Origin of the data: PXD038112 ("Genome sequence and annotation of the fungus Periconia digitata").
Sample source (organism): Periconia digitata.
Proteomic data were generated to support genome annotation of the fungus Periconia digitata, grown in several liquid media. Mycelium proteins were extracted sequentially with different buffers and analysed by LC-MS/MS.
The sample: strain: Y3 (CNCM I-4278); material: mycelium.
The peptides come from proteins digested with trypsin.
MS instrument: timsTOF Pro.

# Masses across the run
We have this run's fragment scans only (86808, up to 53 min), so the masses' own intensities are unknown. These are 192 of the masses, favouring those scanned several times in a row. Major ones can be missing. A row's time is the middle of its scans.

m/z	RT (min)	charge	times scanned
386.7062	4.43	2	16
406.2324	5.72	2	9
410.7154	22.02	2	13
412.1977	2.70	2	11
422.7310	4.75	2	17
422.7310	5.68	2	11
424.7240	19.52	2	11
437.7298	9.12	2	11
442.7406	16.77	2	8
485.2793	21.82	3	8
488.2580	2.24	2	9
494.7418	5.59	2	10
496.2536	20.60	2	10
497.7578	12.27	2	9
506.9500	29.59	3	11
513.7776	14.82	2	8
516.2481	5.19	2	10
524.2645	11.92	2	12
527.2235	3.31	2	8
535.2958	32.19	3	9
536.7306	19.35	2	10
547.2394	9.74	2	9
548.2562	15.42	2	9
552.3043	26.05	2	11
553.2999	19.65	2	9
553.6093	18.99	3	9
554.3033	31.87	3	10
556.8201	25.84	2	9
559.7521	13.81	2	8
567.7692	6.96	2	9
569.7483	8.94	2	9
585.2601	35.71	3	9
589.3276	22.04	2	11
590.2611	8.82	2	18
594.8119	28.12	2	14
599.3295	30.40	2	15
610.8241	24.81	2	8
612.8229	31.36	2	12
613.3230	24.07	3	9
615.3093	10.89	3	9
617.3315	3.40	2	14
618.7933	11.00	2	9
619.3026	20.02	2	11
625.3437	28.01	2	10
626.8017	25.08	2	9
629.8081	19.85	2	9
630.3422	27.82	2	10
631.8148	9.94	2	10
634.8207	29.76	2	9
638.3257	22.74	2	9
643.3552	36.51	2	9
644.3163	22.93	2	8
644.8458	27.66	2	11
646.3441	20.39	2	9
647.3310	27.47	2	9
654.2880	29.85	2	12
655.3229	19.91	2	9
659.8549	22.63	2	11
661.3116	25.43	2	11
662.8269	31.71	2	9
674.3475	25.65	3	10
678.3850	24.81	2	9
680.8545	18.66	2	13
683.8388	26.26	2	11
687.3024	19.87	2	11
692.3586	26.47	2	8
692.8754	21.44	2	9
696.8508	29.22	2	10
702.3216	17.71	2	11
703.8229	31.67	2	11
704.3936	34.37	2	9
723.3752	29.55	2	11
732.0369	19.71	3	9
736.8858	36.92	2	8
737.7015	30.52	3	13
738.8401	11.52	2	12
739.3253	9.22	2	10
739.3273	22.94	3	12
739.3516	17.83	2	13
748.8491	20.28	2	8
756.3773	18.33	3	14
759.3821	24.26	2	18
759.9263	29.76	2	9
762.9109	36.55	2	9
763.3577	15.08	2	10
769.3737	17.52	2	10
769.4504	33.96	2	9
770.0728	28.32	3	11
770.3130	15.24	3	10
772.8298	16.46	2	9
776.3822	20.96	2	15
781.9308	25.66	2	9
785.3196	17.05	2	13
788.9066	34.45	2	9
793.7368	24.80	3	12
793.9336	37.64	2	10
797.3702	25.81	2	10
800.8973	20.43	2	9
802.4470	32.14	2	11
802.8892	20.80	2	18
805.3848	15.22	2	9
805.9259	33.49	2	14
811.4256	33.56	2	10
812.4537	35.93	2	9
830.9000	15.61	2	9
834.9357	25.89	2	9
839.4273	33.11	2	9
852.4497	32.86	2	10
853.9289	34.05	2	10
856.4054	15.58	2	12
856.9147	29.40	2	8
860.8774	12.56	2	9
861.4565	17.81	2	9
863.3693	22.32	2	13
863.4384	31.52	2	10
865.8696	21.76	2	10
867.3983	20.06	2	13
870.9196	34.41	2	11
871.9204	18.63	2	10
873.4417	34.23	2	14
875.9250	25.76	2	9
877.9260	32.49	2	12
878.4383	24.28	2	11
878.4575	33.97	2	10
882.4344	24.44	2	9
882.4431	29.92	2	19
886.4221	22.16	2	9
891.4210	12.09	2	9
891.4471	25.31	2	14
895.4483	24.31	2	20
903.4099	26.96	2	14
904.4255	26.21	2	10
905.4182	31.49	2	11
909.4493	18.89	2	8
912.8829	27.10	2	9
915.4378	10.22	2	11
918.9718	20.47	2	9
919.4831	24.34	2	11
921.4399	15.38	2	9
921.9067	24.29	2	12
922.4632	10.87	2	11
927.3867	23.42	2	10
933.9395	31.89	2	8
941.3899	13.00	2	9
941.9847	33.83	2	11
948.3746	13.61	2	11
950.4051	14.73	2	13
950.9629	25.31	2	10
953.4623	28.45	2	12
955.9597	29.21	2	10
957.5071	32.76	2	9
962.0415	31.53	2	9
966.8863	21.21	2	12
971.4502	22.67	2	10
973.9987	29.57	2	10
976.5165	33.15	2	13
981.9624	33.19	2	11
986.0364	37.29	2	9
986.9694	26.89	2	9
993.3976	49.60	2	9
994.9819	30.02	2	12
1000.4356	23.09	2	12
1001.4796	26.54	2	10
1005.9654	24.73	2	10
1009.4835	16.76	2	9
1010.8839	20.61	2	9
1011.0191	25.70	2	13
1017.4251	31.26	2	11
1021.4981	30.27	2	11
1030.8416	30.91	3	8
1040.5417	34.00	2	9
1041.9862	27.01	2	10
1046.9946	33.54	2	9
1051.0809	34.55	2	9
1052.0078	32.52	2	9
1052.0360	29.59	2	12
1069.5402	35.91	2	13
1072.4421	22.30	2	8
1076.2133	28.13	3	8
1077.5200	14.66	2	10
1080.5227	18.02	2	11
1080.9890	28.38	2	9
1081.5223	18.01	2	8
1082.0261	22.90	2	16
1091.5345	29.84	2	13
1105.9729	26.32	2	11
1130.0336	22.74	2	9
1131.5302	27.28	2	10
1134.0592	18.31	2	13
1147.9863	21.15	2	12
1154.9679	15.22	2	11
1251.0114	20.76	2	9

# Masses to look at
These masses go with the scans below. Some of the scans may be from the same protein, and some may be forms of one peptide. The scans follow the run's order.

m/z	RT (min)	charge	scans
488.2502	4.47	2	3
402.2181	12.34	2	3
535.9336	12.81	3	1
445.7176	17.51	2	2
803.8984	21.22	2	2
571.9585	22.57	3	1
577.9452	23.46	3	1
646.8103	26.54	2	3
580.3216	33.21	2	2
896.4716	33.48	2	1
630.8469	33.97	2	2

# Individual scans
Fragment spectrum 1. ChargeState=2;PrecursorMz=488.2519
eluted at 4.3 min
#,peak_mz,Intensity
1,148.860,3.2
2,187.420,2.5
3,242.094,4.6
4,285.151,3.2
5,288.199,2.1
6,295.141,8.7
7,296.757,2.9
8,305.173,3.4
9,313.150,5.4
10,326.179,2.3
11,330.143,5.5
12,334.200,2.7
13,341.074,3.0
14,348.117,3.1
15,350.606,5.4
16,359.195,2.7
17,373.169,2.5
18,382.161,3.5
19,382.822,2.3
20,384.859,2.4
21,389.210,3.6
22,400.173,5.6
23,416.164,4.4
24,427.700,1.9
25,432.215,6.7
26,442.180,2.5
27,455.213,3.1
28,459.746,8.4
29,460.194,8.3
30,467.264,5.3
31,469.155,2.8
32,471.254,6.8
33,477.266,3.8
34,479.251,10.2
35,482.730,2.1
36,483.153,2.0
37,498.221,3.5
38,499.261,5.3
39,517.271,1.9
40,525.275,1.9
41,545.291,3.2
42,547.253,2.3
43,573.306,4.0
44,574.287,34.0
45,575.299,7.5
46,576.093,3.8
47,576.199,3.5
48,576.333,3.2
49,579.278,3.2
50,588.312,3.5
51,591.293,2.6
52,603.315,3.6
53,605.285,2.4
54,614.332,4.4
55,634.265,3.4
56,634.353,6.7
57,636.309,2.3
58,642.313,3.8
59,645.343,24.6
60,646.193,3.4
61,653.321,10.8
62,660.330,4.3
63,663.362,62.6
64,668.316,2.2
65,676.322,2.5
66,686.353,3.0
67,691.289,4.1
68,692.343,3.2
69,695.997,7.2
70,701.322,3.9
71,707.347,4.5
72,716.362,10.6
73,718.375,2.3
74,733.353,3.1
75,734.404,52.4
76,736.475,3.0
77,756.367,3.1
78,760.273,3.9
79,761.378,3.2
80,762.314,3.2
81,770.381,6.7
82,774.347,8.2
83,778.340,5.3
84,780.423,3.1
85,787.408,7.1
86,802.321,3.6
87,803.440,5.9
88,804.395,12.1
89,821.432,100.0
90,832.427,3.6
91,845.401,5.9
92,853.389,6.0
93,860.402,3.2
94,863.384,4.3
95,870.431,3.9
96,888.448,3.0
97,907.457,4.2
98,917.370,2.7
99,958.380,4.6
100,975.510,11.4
Likeliest peptide: GPSASVATGTK
Chance of being right: 0.99
Peak identities: 477.266 -> y5 | 576.333 -> y6 +V | 663.362 -> y7 +S | 734.404 -> y8 +A | 821.432 -> y9 +S | 459.746 -> y10++ +P | 313.150 -> b4 | 359.195 -> y8-NH3++ | 295.141 -> b4-H2O | 653.321 -> b8-H2O | 479.251 -> precursor-H2O++ | 975.510 -> precursor

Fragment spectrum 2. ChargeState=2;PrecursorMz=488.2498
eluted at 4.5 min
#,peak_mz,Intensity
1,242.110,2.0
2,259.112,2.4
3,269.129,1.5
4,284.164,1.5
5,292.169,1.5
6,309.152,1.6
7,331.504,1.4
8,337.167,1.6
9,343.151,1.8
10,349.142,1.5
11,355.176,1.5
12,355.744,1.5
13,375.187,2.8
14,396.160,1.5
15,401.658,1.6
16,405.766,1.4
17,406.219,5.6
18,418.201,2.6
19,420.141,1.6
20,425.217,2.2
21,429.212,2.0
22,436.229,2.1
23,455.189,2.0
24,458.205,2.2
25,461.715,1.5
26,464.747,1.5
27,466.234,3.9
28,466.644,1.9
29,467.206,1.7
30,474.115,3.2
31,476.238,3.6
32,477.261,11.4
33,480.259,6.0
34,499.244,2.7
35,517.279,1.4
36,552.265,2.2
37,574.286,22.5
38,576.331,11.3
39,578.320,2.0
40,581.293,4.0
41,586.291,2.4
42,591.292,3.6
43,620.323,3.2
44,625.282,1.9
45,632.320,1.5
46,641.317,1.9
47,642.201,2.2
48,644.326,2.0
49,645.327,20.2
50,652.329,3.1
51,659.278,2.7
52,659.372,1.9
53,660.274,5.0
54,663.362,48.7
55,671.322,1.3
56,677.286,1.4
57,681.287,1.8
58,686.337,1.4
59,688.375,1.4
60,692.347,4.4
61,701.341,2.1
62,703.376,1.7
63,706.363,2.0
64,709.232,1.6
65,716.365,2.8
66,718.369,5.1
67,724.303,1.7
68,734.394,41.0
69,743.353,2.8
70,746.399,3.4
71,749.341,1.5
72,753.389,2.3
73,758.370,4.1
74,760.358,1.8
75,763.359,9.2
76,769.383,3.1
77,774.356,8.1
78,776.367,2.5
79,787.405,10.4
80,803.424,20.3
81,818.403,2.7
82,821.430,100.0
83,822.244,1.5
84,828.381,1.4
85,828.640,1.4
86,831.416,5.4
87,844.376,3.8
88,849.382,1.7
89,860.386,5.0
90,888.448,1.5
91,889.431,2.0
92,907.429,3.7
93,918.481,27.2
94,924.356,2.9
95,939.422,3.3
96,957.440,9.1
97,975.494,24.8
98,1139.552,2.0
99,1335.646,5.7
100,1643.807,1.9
The same precursor as scan 1 and at about the same time. The peaks in common include scan 1's y5, y6, y7, y8 and y9.
Likeliest peptide: GPSASVATGTK
Chance of being right: 0.99
Peak identities: 406.219 -> y4 | 477.261 -> y5 +A | 576.331 -> y6 +V | 663.362 -> y7 +S | 734.394 -> y8 +A | 821.430 -> y9 +S | 918.481 -> y10 +P | 242.110 -> b3 +GPS | 499.244 -> b6 +ASV | 671.322 -> b8 +AT | 803.424 -> y9-H2O | 552.265 -> b7-H2O | 975.494 -> precursor

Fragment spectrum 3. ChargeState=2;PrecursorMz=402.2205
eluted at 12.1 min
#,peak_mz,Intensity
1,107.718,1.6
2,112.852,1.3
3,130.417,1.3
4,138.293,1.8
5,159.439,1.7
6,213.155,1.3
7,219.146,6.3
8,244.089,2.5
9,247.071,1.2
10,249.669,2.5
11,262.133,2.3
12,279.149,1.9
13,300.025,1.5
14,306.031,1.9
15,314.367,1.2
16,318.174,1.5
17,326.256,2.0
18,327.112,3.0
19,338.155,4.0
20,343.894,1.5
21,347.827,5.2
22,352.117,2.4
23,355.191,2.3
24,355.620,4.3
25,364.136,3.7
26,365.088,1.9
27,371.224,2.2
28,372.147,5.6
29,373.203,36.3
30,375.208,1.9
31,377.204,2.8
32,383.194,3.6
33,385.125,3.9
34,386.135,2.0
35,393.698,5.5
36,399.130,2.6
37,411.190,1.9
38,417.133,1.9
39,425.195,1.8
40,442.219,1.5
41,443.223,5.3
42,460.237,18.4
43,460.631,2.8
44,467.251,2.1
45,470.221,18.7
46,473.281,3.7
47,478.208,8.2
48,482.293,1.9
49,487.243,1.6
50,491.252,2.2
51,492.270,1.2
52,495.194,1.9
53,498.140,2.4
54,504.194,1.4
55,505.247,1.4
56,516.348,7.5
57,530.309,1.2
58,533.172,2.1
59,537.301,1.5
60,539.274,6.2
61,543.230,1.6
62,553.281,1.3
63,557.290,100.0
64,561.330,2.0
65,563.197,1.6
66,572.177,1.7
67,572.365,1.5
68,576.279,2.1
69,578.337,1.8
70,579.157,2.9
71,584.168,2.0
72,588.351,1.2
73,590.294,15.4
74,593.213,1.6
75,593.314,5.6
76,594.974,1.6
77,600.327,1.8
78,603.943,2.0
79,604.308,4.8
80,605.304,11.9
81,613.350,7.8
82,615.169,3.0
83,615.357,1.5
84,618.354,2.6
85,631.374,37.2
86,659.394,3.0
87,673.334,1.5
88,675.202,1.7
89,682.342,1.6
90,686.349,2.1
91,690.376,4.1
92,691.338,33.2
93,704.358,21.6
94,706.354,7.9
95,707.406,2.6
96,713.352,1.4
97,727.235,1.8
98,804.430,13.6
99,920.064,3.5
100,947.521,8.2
Likeliest peptide: VFPSPEK
Chance of being right: 0.45
Peak identities: 373.203 -> y3 +PEK | 460.237 -> y4 +S | 557.290 -> y5 +P | 279.149 -> y5++ | 704.358 -> y6 +F | 539.274 -> y5-H2O | 686.349 -> y6-H2O | 219.146 -> a2

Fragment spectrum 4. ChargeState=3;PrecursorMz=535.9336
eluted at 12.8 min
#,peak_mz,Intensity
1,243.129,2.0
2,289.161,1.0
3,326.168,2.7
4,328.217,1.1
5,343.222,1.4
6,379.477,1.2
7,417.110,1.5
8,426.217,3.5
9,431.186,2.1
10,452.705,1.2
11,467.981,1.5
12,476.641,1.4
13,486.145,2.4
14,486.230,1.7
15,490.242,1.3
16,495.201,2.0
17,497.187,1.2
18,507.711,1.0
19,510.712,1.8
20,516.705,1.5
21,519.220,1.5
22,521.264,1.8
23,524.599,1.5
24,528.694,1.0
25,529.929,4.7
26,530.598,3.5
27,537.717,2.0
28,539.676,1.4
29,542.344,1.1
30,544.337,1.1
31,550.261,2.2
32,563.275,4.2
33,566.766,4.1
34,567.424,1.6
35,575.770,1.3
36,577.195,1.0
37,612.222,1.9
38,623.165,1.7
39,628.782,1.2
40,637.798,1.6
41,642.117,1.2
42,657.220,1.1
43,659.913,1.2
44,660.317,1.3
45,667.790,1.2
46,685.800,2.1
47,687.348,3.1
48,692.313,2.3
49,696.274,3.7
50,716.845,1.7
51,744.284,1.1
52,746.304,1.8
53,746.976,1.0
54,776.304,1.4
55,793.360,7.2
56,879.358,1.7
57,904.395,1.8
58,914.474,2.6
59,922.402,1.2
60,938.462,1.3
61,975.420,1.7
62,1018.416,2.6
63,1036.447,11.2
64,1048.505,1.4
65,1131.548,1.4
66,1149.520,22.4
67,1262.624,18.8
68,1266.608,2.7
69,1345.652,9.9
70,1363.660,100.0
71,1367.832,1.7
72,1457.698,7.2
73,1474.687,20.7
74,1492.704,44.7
Likeliest peptide: IETLLNETEHHNR
Chance of being right: 0.99
Peak identities: 289.161 -> y2 +NR | 426.217 -> y3 +H | 563.275 -> y4 +H | 692.313 -> y5 +E | 793.360 -> y6 +T | 922.402 -> y7 +E | 1036.447 -> y8 +N | 1149.520 -> y9 +L | 1262.624 -> y10 +L | 1363.660 -> y11 +T | 1492.704 -> y12 +E | 243.129 -> b2 +IE | 914.474 -> b8 | 904.395 -> y7-H2O | 452.705 -> y7-H2O++ | 1345.652 -> y11-H2O | 1474.687 -> y12-H2O | 326.168 -> b3-H2O | 529.929 -> precursor-H2O+++

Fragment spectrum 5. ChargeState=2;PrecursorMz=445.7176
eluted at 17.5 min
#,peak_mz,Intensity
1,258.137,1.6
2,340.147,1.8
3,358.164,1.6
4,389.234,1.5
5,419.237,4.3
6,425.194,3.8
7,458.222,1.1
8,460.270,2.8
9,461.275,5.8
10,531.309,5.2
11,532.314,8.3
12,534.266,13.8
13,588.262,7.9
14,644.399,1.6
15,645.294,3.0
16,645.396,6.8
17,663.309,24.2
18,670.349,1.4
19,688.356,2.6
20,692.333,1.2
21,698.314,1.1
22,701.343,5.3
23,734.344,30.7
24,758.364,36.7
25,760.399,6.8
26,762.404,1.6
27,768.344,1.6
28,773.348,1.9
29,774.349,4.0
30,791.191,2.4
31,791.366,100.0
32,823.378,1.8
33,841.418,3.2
Likeliest peptide: VGAEDIMR
Chance of being right: 0.99
Peak identities: 419.237 -> y3 +IMR | 534.266 -> y4 +D | 663.309 -> y5 +E | 734.344 -> y6 +A | 791.366 -> y7 +G | 645.294 -> y5-H2O | 773.348 -> y7-H2O | 698.314 -> b7-H2O

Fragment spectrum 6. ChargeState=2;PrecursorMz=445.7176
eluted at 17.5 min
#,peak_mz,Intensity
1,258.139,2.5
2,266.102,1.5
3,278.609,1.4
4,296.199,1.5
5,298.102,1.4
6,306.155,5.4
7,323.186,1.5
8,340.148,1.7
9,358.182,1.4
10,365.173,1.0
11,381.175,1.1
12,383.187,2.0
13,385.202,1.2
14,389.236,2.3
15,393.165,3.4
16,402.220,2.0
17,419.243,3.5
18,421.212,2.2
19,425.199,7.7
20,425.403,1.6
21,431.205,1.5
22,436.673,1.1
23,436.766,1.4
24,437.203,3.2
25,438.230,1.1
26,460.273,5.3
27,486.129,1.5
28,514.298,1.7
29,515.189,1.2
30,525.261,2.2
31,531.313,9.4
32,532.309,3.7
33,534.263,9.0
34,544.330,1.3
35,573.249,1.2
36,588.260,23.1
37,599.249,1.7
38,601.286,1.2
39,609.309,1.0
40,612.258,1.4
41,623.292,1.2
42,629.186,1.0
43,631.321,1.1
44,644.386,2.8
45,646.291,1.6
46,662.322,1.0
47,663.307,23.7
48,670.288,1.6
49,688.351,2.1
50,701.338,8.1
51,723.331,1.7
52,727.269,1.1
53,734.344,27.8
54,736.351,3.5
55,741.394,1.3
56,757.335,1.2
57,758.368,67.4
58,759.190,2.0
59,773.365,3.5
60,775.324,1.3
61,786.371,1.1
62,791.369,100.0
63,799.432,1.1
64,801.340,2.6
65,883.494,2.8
Same precursor as scan 5 and at about the same time. Shared peaks include that scan's y3, y4, y5, y6 and y7.
Likeliest peptide: VGAEDIMR
Chance of being right: 0.99
Peak identities: 306.155 -> y2 +MR | 419.243 -> y3 +I | 534.263 -> y4 +D | 663.307 -> y5 +E | 734.344 -> y6 +A | 791.369 -> y7 +G | 402.220 -> y3-NH3 | 646.291 -> y5-NH3 | 773.365 -> y7-H2O | 437.203 -> precursor-NH3++

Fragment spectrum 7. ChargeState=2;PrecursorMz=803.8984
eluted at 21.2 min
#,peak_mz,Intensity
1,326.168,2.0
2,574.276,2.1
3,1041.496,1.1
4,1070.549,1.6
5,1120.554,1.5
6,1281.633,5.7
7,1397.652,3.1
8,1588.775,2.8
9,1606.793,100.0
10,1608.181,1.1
Likeliest peptide: PIDPNPNSVVSPADGK
Chance of being right: 0.90
Peak identities: 574.276 -> y6 | 1281.633 -> y13 | 326.168 -> b3 +PID | 1120.554 -> b11 | 1606.793 -> precursor

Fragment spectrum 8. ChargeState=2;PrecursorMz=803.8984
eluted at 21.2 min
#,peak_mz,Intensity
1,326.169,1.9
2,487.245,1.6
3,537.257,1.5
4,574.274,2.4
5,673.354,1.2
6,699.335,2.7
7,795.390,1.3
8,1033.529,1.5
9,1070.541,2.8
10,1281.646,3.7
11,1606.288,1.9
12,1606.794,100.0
Same precursor as scan 7 and at about the same time. Recurring here: that scan's b3, y6 and y13.
Likeliest peptide: PIDPNPNSVVSPADGK
Chance of being right: 0.90
Peak identities: 487.245 -> y5 | 574.274 -> y6 +S | 673.354 -> y7 +V | 1070.541 -> y11 | 1281.646 -> y13 +PN | 326.169 -> b3 +PID | 537.257 -> b5 +PN | 1033.529 -> b10 | 795.390 -> precursor-NH3++ | 1606.794 -> precursor

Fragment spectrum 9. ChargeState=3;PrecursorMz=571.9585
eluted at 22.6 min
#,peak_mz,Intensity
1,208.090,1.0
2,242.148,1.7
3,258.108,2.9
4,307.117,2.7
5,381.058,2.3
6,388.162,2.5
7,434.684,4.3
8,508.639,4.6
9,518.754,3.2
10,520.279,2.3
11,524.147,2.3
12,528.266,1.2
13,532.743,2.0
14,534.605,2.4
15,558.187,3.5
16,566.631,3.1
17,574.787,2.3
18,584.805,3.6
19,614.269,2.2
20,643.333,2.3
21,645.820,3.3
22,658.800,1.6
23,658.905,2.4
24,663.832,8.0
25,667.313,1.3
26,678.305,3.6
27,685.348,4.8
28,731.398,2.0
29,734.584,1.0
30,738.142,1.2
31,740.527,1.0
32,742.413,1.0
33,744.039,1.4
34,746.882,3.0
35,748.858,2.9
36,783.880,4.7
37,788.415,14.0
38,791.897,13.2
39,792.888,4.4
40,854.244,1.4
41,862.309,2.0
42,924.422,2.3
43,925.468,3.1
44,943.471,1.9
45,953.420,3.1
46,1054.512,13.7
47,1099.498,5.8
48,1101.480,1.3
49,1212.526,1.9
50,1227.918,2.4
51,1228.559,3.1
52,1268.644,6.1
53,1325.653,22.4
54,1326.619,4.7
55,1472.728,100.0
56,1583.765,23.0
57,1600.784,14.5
Likeliest peptide: IQFGTIEHGEVEQVK
Chance of being right: 0.99
Peak identities: 731.398 -> y6 | 788.415 -> y7 +G | 925.468 -> y8 +H | 1054.512 -> y9 +E | 1268.644 -> y11 +TI | 1325.653 -> y12 +G | 1472.728 -> y13 +F | 1600.784 -> y14 +Q | 242.148 -> b2 +IQ | 518.754 -> y9-H2O++ | 1583.765 -> y14-NH3 | 791.897 -> y14-H2O++ | 643.333 -> b6-NH3 | 258.108 -> int. EQ

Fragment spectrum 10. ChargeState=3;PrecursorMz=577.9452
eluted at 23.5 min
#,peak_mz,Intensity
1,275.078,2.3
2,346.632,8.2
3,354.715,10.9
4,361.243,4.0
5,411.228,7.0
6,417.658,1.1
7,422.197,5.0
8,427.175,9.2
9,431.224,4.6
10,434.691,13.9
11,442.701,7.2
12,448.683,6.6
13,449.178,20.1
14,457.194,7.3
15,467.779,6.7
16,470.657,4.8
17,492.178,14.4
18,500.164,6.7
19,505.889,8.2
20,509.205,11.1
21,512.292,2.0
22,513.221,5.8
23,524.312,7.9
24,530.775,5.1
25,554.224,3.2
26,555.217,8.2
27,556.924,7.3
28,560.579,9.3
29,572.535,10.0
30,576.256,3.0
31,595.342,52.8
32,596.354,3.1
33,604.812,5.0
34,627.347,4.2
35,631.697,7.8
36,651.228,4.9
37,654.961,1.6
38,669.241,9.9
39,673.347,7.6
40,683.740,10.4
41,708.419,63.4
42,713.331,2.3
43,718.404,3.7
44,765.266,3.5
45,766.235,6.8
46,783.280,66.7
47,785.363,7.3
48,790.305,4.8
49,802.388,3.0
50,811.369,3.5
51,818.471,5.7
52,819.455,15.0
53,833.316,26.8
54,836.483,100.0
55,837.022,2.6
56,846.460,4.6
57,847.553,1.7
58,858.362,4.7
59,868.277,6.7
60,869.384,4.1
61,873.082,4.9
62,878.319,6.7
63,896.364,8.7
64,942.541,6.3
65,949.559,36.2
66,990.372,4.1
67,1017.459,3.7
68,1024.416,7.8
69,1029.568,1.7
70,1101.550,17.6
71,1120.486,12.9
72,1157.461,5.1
Likeliest peptide: QHQDC[+57.0215]NLQIAYLTK
Chance of being right: 0.99
Peak identities: 361.243 -> y3 +LTK | 524.312 -> y4 +Y | 595.342 -> y5 +A | 708.419 -> y6 +I | 354.715 -> y6++ | 836.483 -> y7 +Q | 949.559 -> y8 +L | 802.388 -> y13++ | 509.205 -> b4 | 669.241 -> b5 +C[+57.0215] | 783.280 -> b6 +N | 896.364 -> b7 +L | 448.683 -> b7++ | 1024.416 -> b8 +Q | 818.471 -> y7-H2O | 819.455 -> y7-NH3 | 492.178 -> b4-NH3 | 651.228 -> b5-H2O | 765.266 -> b6-H2O | 1120.486 -> b9-NH3 | 275.078 -> int. C[+57.0215]N

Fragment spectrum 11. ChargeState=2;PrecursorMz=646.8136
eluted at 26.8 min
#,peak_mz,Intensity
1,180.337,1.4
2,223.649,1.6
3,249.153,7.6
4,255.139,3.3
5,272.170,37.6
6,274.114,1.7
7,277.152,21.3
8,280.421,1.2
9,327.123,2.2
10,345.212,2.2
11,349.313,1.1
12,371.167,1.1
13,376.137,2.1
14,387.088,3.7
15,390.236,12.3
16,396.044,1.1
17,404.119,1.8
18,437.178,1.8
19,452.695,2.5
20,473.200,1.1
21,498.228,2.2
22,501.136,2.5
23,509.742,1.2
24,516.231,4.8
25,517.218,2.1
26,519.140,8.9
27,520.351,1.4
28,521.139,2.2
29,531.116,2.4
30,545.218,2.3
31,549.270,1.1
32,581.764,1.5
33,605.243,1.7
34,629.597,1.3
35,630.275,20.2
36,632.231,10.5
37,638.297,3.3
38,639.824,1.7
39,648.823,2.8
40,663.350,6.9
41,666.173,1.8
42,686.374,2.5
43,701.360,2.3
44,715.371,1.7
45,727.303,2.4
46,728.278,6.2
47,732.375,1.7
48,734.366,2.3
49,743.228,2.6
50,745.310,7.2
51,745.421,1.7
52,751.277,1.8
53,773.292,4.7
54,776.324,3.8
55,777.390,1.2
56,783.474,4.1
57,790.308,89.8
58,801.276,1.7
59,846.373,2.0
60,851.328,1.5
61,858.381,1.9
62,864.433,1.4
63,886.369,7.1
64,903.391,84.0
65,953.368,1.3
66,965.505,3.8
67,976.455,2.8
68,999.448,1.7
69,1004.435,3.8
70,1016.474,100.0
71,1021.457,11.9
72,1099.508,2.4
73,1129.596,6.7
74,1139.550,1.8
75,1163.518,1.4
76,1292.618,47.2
Likeliest peptide: YLLLC[+57.0215]NEDPR
Chance of being right: 0.99
Peak identities: 272.170 -> y2 +PR | 630.275 -> y5 +NED | 790.308 -> y6 +C[+57.0215] | 903.391 -> y7 +L | 1016.474 -> y8 +L | 277.152 -> b2 +YL | 390.236 -> b3 +L | 663.350 -> b5 +LC[+57.0215] | 777.390 -> b6 +N | 1021.457 -> b8 +ED | 498.228 -> y4-H2O | 886.369 -> y7-NH3 | 999.448 -> y8-NH3 | 1004.435 -> b8-NH3 | 638.297 -> precursor-NH3++ | 1292.618 -> precursor | 404.119 -> int. C[+57.0215]NE

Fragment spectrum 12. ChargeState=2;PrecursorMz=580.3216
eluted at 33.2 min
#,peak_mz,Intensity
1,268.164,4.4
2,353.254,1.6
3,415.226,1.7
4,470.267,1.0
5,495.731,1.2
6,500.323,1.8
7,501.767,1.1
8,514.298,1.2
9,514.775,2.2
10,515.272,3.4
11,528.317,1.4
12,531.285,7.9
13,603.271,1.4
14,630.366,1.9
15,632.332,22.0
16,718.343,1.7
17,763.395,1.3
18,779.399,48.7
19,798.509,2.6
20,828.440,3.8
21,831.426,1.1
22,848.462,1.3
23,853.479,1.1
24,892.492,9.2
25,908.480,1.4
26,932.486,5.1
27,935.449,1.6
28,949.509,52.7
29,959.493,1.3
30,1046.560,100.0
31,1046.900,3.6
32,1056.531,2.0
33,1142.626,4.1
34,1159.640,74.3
Likeliest peptide: LPGLFTLNER
Chance of being right: 0.99
Peak identities: 531.285 -> y4 | 632.332 -> y5 +T | 779.399 -> y6 +F | 892.492 -> y7 +L | 949.509 -> y8 +G | 1046.560 -> y9 +P | 268.164 -> b3 +LPG | 528.317 -> b5 +LF | 932.486 -> y8-NH3 | 514.775 -> y9-H2O++ | 515.272 -> y9-NH3++ | 500.323 -> a5 | 1159.640 -> precursor

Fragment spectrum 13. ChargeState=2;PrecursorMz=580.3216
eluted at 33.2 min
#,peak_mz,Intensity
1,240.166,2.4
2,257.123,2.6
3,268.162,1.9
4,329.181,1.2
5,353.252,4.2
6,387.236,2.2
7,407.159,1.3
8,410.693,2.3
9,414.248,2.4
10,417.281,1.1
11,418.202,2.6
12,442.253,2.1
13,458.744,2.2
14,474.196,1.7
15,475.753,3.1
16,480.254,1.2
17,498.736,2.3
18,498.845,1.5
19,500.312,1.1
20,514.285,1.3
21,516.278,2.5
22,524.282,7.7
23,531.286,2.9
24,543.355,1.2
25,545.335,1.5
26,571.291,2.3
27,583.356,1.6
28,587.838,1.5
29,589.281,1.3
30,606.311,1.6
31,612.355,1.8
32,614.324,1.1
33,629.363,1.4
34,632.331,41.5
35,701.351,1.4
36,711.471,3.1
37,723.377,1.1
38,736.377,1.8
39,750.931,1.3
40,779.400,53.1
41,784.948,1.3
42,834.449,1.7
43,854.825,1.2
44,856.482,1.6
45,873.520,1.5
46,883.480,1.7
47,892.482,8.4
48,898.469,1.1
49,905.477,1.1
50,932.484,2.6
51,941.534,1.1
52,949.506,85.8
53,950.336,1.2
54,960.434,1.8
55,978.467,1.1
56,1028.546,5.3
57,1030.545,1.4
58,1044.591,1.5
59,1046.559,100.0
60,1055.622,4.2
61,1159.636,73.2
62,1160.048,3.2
The same precursor as scan 12 and at about the same time. Shared peaks include that scan's b3, y4, y5, y6, y7, y8 and y9.
Likeliest peptide: LPGLFTLNER
Chance of being right: 0.99
Peak identities: 418.202 -> y3 +NER | 531.286 -> y4 +L | 632.331 -> y5 +T | 779.400 -> y6 +F | 892.482 -> y7 +L | 949.506 -> y8 +G | 1046.559 -> y9 +P | 268.162 -> b3 +LPG | 629.363 -> b6 +LFT | 856.482 -> b8 +LN | 614.324 -> y5-H2O | 932.484 -> y8-NH3 | 1028.546 -> y9-H2O | 240.166 -> a3 | 1159.636 -> precursor | 329.181 -> int. TLN | 516.278 -> int. PGLFT

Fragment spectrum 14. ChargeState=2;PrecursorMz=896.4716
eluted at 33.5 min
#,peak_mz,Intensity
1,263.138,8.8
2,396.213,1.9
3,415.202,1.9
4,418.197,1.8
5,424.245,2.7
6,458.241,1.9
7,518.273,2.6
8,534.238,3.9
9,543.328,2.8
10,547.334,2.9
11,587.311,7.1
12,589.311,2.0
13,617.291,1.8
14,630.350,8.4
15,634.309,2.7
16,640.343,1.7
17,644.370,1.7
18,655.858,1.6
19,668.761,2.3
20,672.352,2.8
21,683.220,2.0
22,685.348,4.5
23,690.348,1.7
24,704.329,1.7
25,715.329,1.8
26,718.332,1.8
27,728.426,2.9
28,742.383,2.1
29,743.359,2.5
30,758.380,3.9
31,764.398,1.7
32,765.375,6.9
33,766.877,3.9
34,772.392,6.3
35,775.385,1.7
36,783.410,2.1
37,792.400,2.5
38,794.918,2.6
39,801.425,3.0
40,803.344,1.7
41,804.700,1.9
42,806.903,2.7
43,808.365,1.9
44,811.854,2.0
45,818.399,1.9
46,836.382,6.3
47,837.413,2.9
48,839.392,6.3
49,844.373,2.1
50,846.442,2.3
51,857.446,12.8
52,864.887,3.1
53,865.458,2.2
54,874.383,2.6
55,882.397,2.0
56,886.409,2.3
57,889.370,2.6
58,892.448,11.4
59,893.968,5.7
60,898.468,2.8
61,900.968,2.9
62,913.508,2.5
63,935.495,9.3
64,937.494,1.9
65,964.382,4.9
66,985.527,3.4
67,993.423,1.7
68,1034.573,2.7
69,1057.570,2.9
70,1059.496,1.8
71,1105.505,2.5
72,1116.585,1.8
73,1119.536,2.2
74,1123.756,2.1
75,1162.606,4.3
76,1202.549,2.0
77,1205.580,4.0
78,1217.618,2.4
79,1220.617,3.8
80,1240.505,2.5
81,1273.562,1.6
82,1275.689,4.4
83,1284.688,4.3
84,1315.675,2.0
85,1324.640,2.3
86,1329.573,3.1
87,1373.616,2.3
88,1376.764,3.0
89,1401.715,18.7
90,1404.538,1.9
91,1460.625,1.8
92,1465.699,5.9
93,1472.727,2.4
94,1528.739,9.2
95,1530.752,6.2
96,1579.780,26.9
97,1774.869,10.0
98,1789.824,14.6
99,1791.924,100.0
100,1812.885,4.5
Likeliest peptide: VILC[+57.0215]SGQVYAALVNER
Chance of being right: 0.90
Peak identities: 418.197 -> y3 +NER | 630.350 -> y5 +LV | 935.495 -> y8 +YAA | 1034.573 -> y9 +V | 1579.780 -> y14 | 758.380 -> b7 | 857.446 -> b8 +V | 1162.606 -> b11 +YAA | 1275.689 -> b12 +L | 1791.924 -> precursor

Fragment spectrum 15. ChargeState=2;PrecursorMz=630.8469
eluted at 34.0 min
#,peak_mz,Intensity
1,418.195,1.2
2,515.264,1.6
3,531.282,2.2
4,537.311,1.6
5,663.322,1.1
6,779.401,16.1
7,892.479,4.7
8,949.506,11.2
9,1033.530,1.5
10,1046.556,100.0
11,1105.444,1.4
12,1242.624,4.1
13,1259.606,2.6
Relative to scan 12, the neutral mass is about 101.05 Da heavier. Shared peaks include scan 12's y4, y6, y7, y8 and y9.
Likeliest peptide: TLPGLFTLNER
Chance of being right: 0.99
Peak identities: 418.195 -> y3 +NER | 531.282 -> y4 +L | 779.401 -> y6 +FT | 892.479 -> y7 +L | 949.506 -> y8 +G | 1046.556 -> y9 +P | 515.264 -> y9-NH3++

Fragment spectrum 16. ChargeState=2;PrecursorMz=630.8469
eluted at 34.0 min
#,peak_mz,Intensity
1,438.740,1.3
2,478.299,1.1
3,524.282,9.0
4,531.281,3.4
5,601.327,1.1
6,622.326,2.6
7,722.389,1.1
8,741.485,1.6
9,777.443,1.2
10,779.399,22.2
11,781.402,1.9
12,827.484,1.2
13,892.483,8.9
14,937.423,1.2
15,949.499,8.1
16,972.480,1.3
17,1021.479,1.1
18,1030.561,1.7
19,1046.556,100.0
The same precursor as scan 15 and at about the same time. The peaks in common include that scan's y4, y6, y7, y8 and y9.
Likeliest peptide: TLPGLFTLNER
Chance of being right: 0.99
Peak identities: 531.281 -> y4 | 779.399 -> y6 +FT | 892.483 -> y7 +L | 949.499 -> y8 +G | 1046.556 -> y9 +P

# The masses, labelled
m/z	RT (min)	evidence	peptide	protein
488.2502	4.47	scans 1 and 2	GPSASVATGTK	2-oxoglutarate dehydrogenase, mitochondrial (A0A9W4U744)
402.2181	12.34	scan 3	VFPSPEK (only a guess)	2-oxoglutarate dehydrogenase, mitochondrial (A0A9W4U744), if the peptide is right
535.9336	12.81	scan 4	IETLLNETEHHNR	2-oxoglutarate dehydrogenase, mitochondrial (A0A9W4U744)
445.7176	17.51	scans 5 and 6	VGAEDIMR	PSD1
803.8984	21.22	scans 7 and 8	PIDPNPNSVVSPADGK	PSD1
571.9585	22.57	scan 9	IQFGTIEHGEVEQVK	PSD1
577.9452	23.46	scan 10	QHQDC[+57.0215]NLQIAYLTK	2-oxoglutarate dehydrogenase, mitochondrial (A0A9W4U744)
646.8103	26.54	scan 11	YLLLC[+57.0215]NEDPR	2-oxoglutarate dehydrogenase, mitochondrial (A0A9W4U744)
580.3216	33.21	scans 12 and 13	LPGLFTLNER	PSD1
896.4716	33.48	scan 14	VILC[+57.0215]SGQVYAALVNER	2-oxoglutarate dehydrogenase, mitochondrial (A0A9W4U744)
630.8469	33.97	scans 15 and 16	TLPGLFTLNER	PSD1

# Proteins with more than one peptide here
- Scans 1, 2, 4, 10, 11 and 14: 5 peptides of 2-oxoglutarate dehydrogenase, mitochondrial (PDIGIT_LOCUS3698, A0A9W4U744). These scans cover residues 822-831, 842-855, 925-940, 997-1009 and 1018-1028 of its 1053 residues. Scan 3 may belong here too.
- Scans 5, 6, 7, 8, 9, 12, 13, 15 and 16: 5 peptides of Phosphatidylserine decarboxylase proenzyme 1, mitochondrial (PSD1, A0A9W4UL96). These scans cover residues 195-210, 212-226, 260-267 and 384-394 of its 544 residues.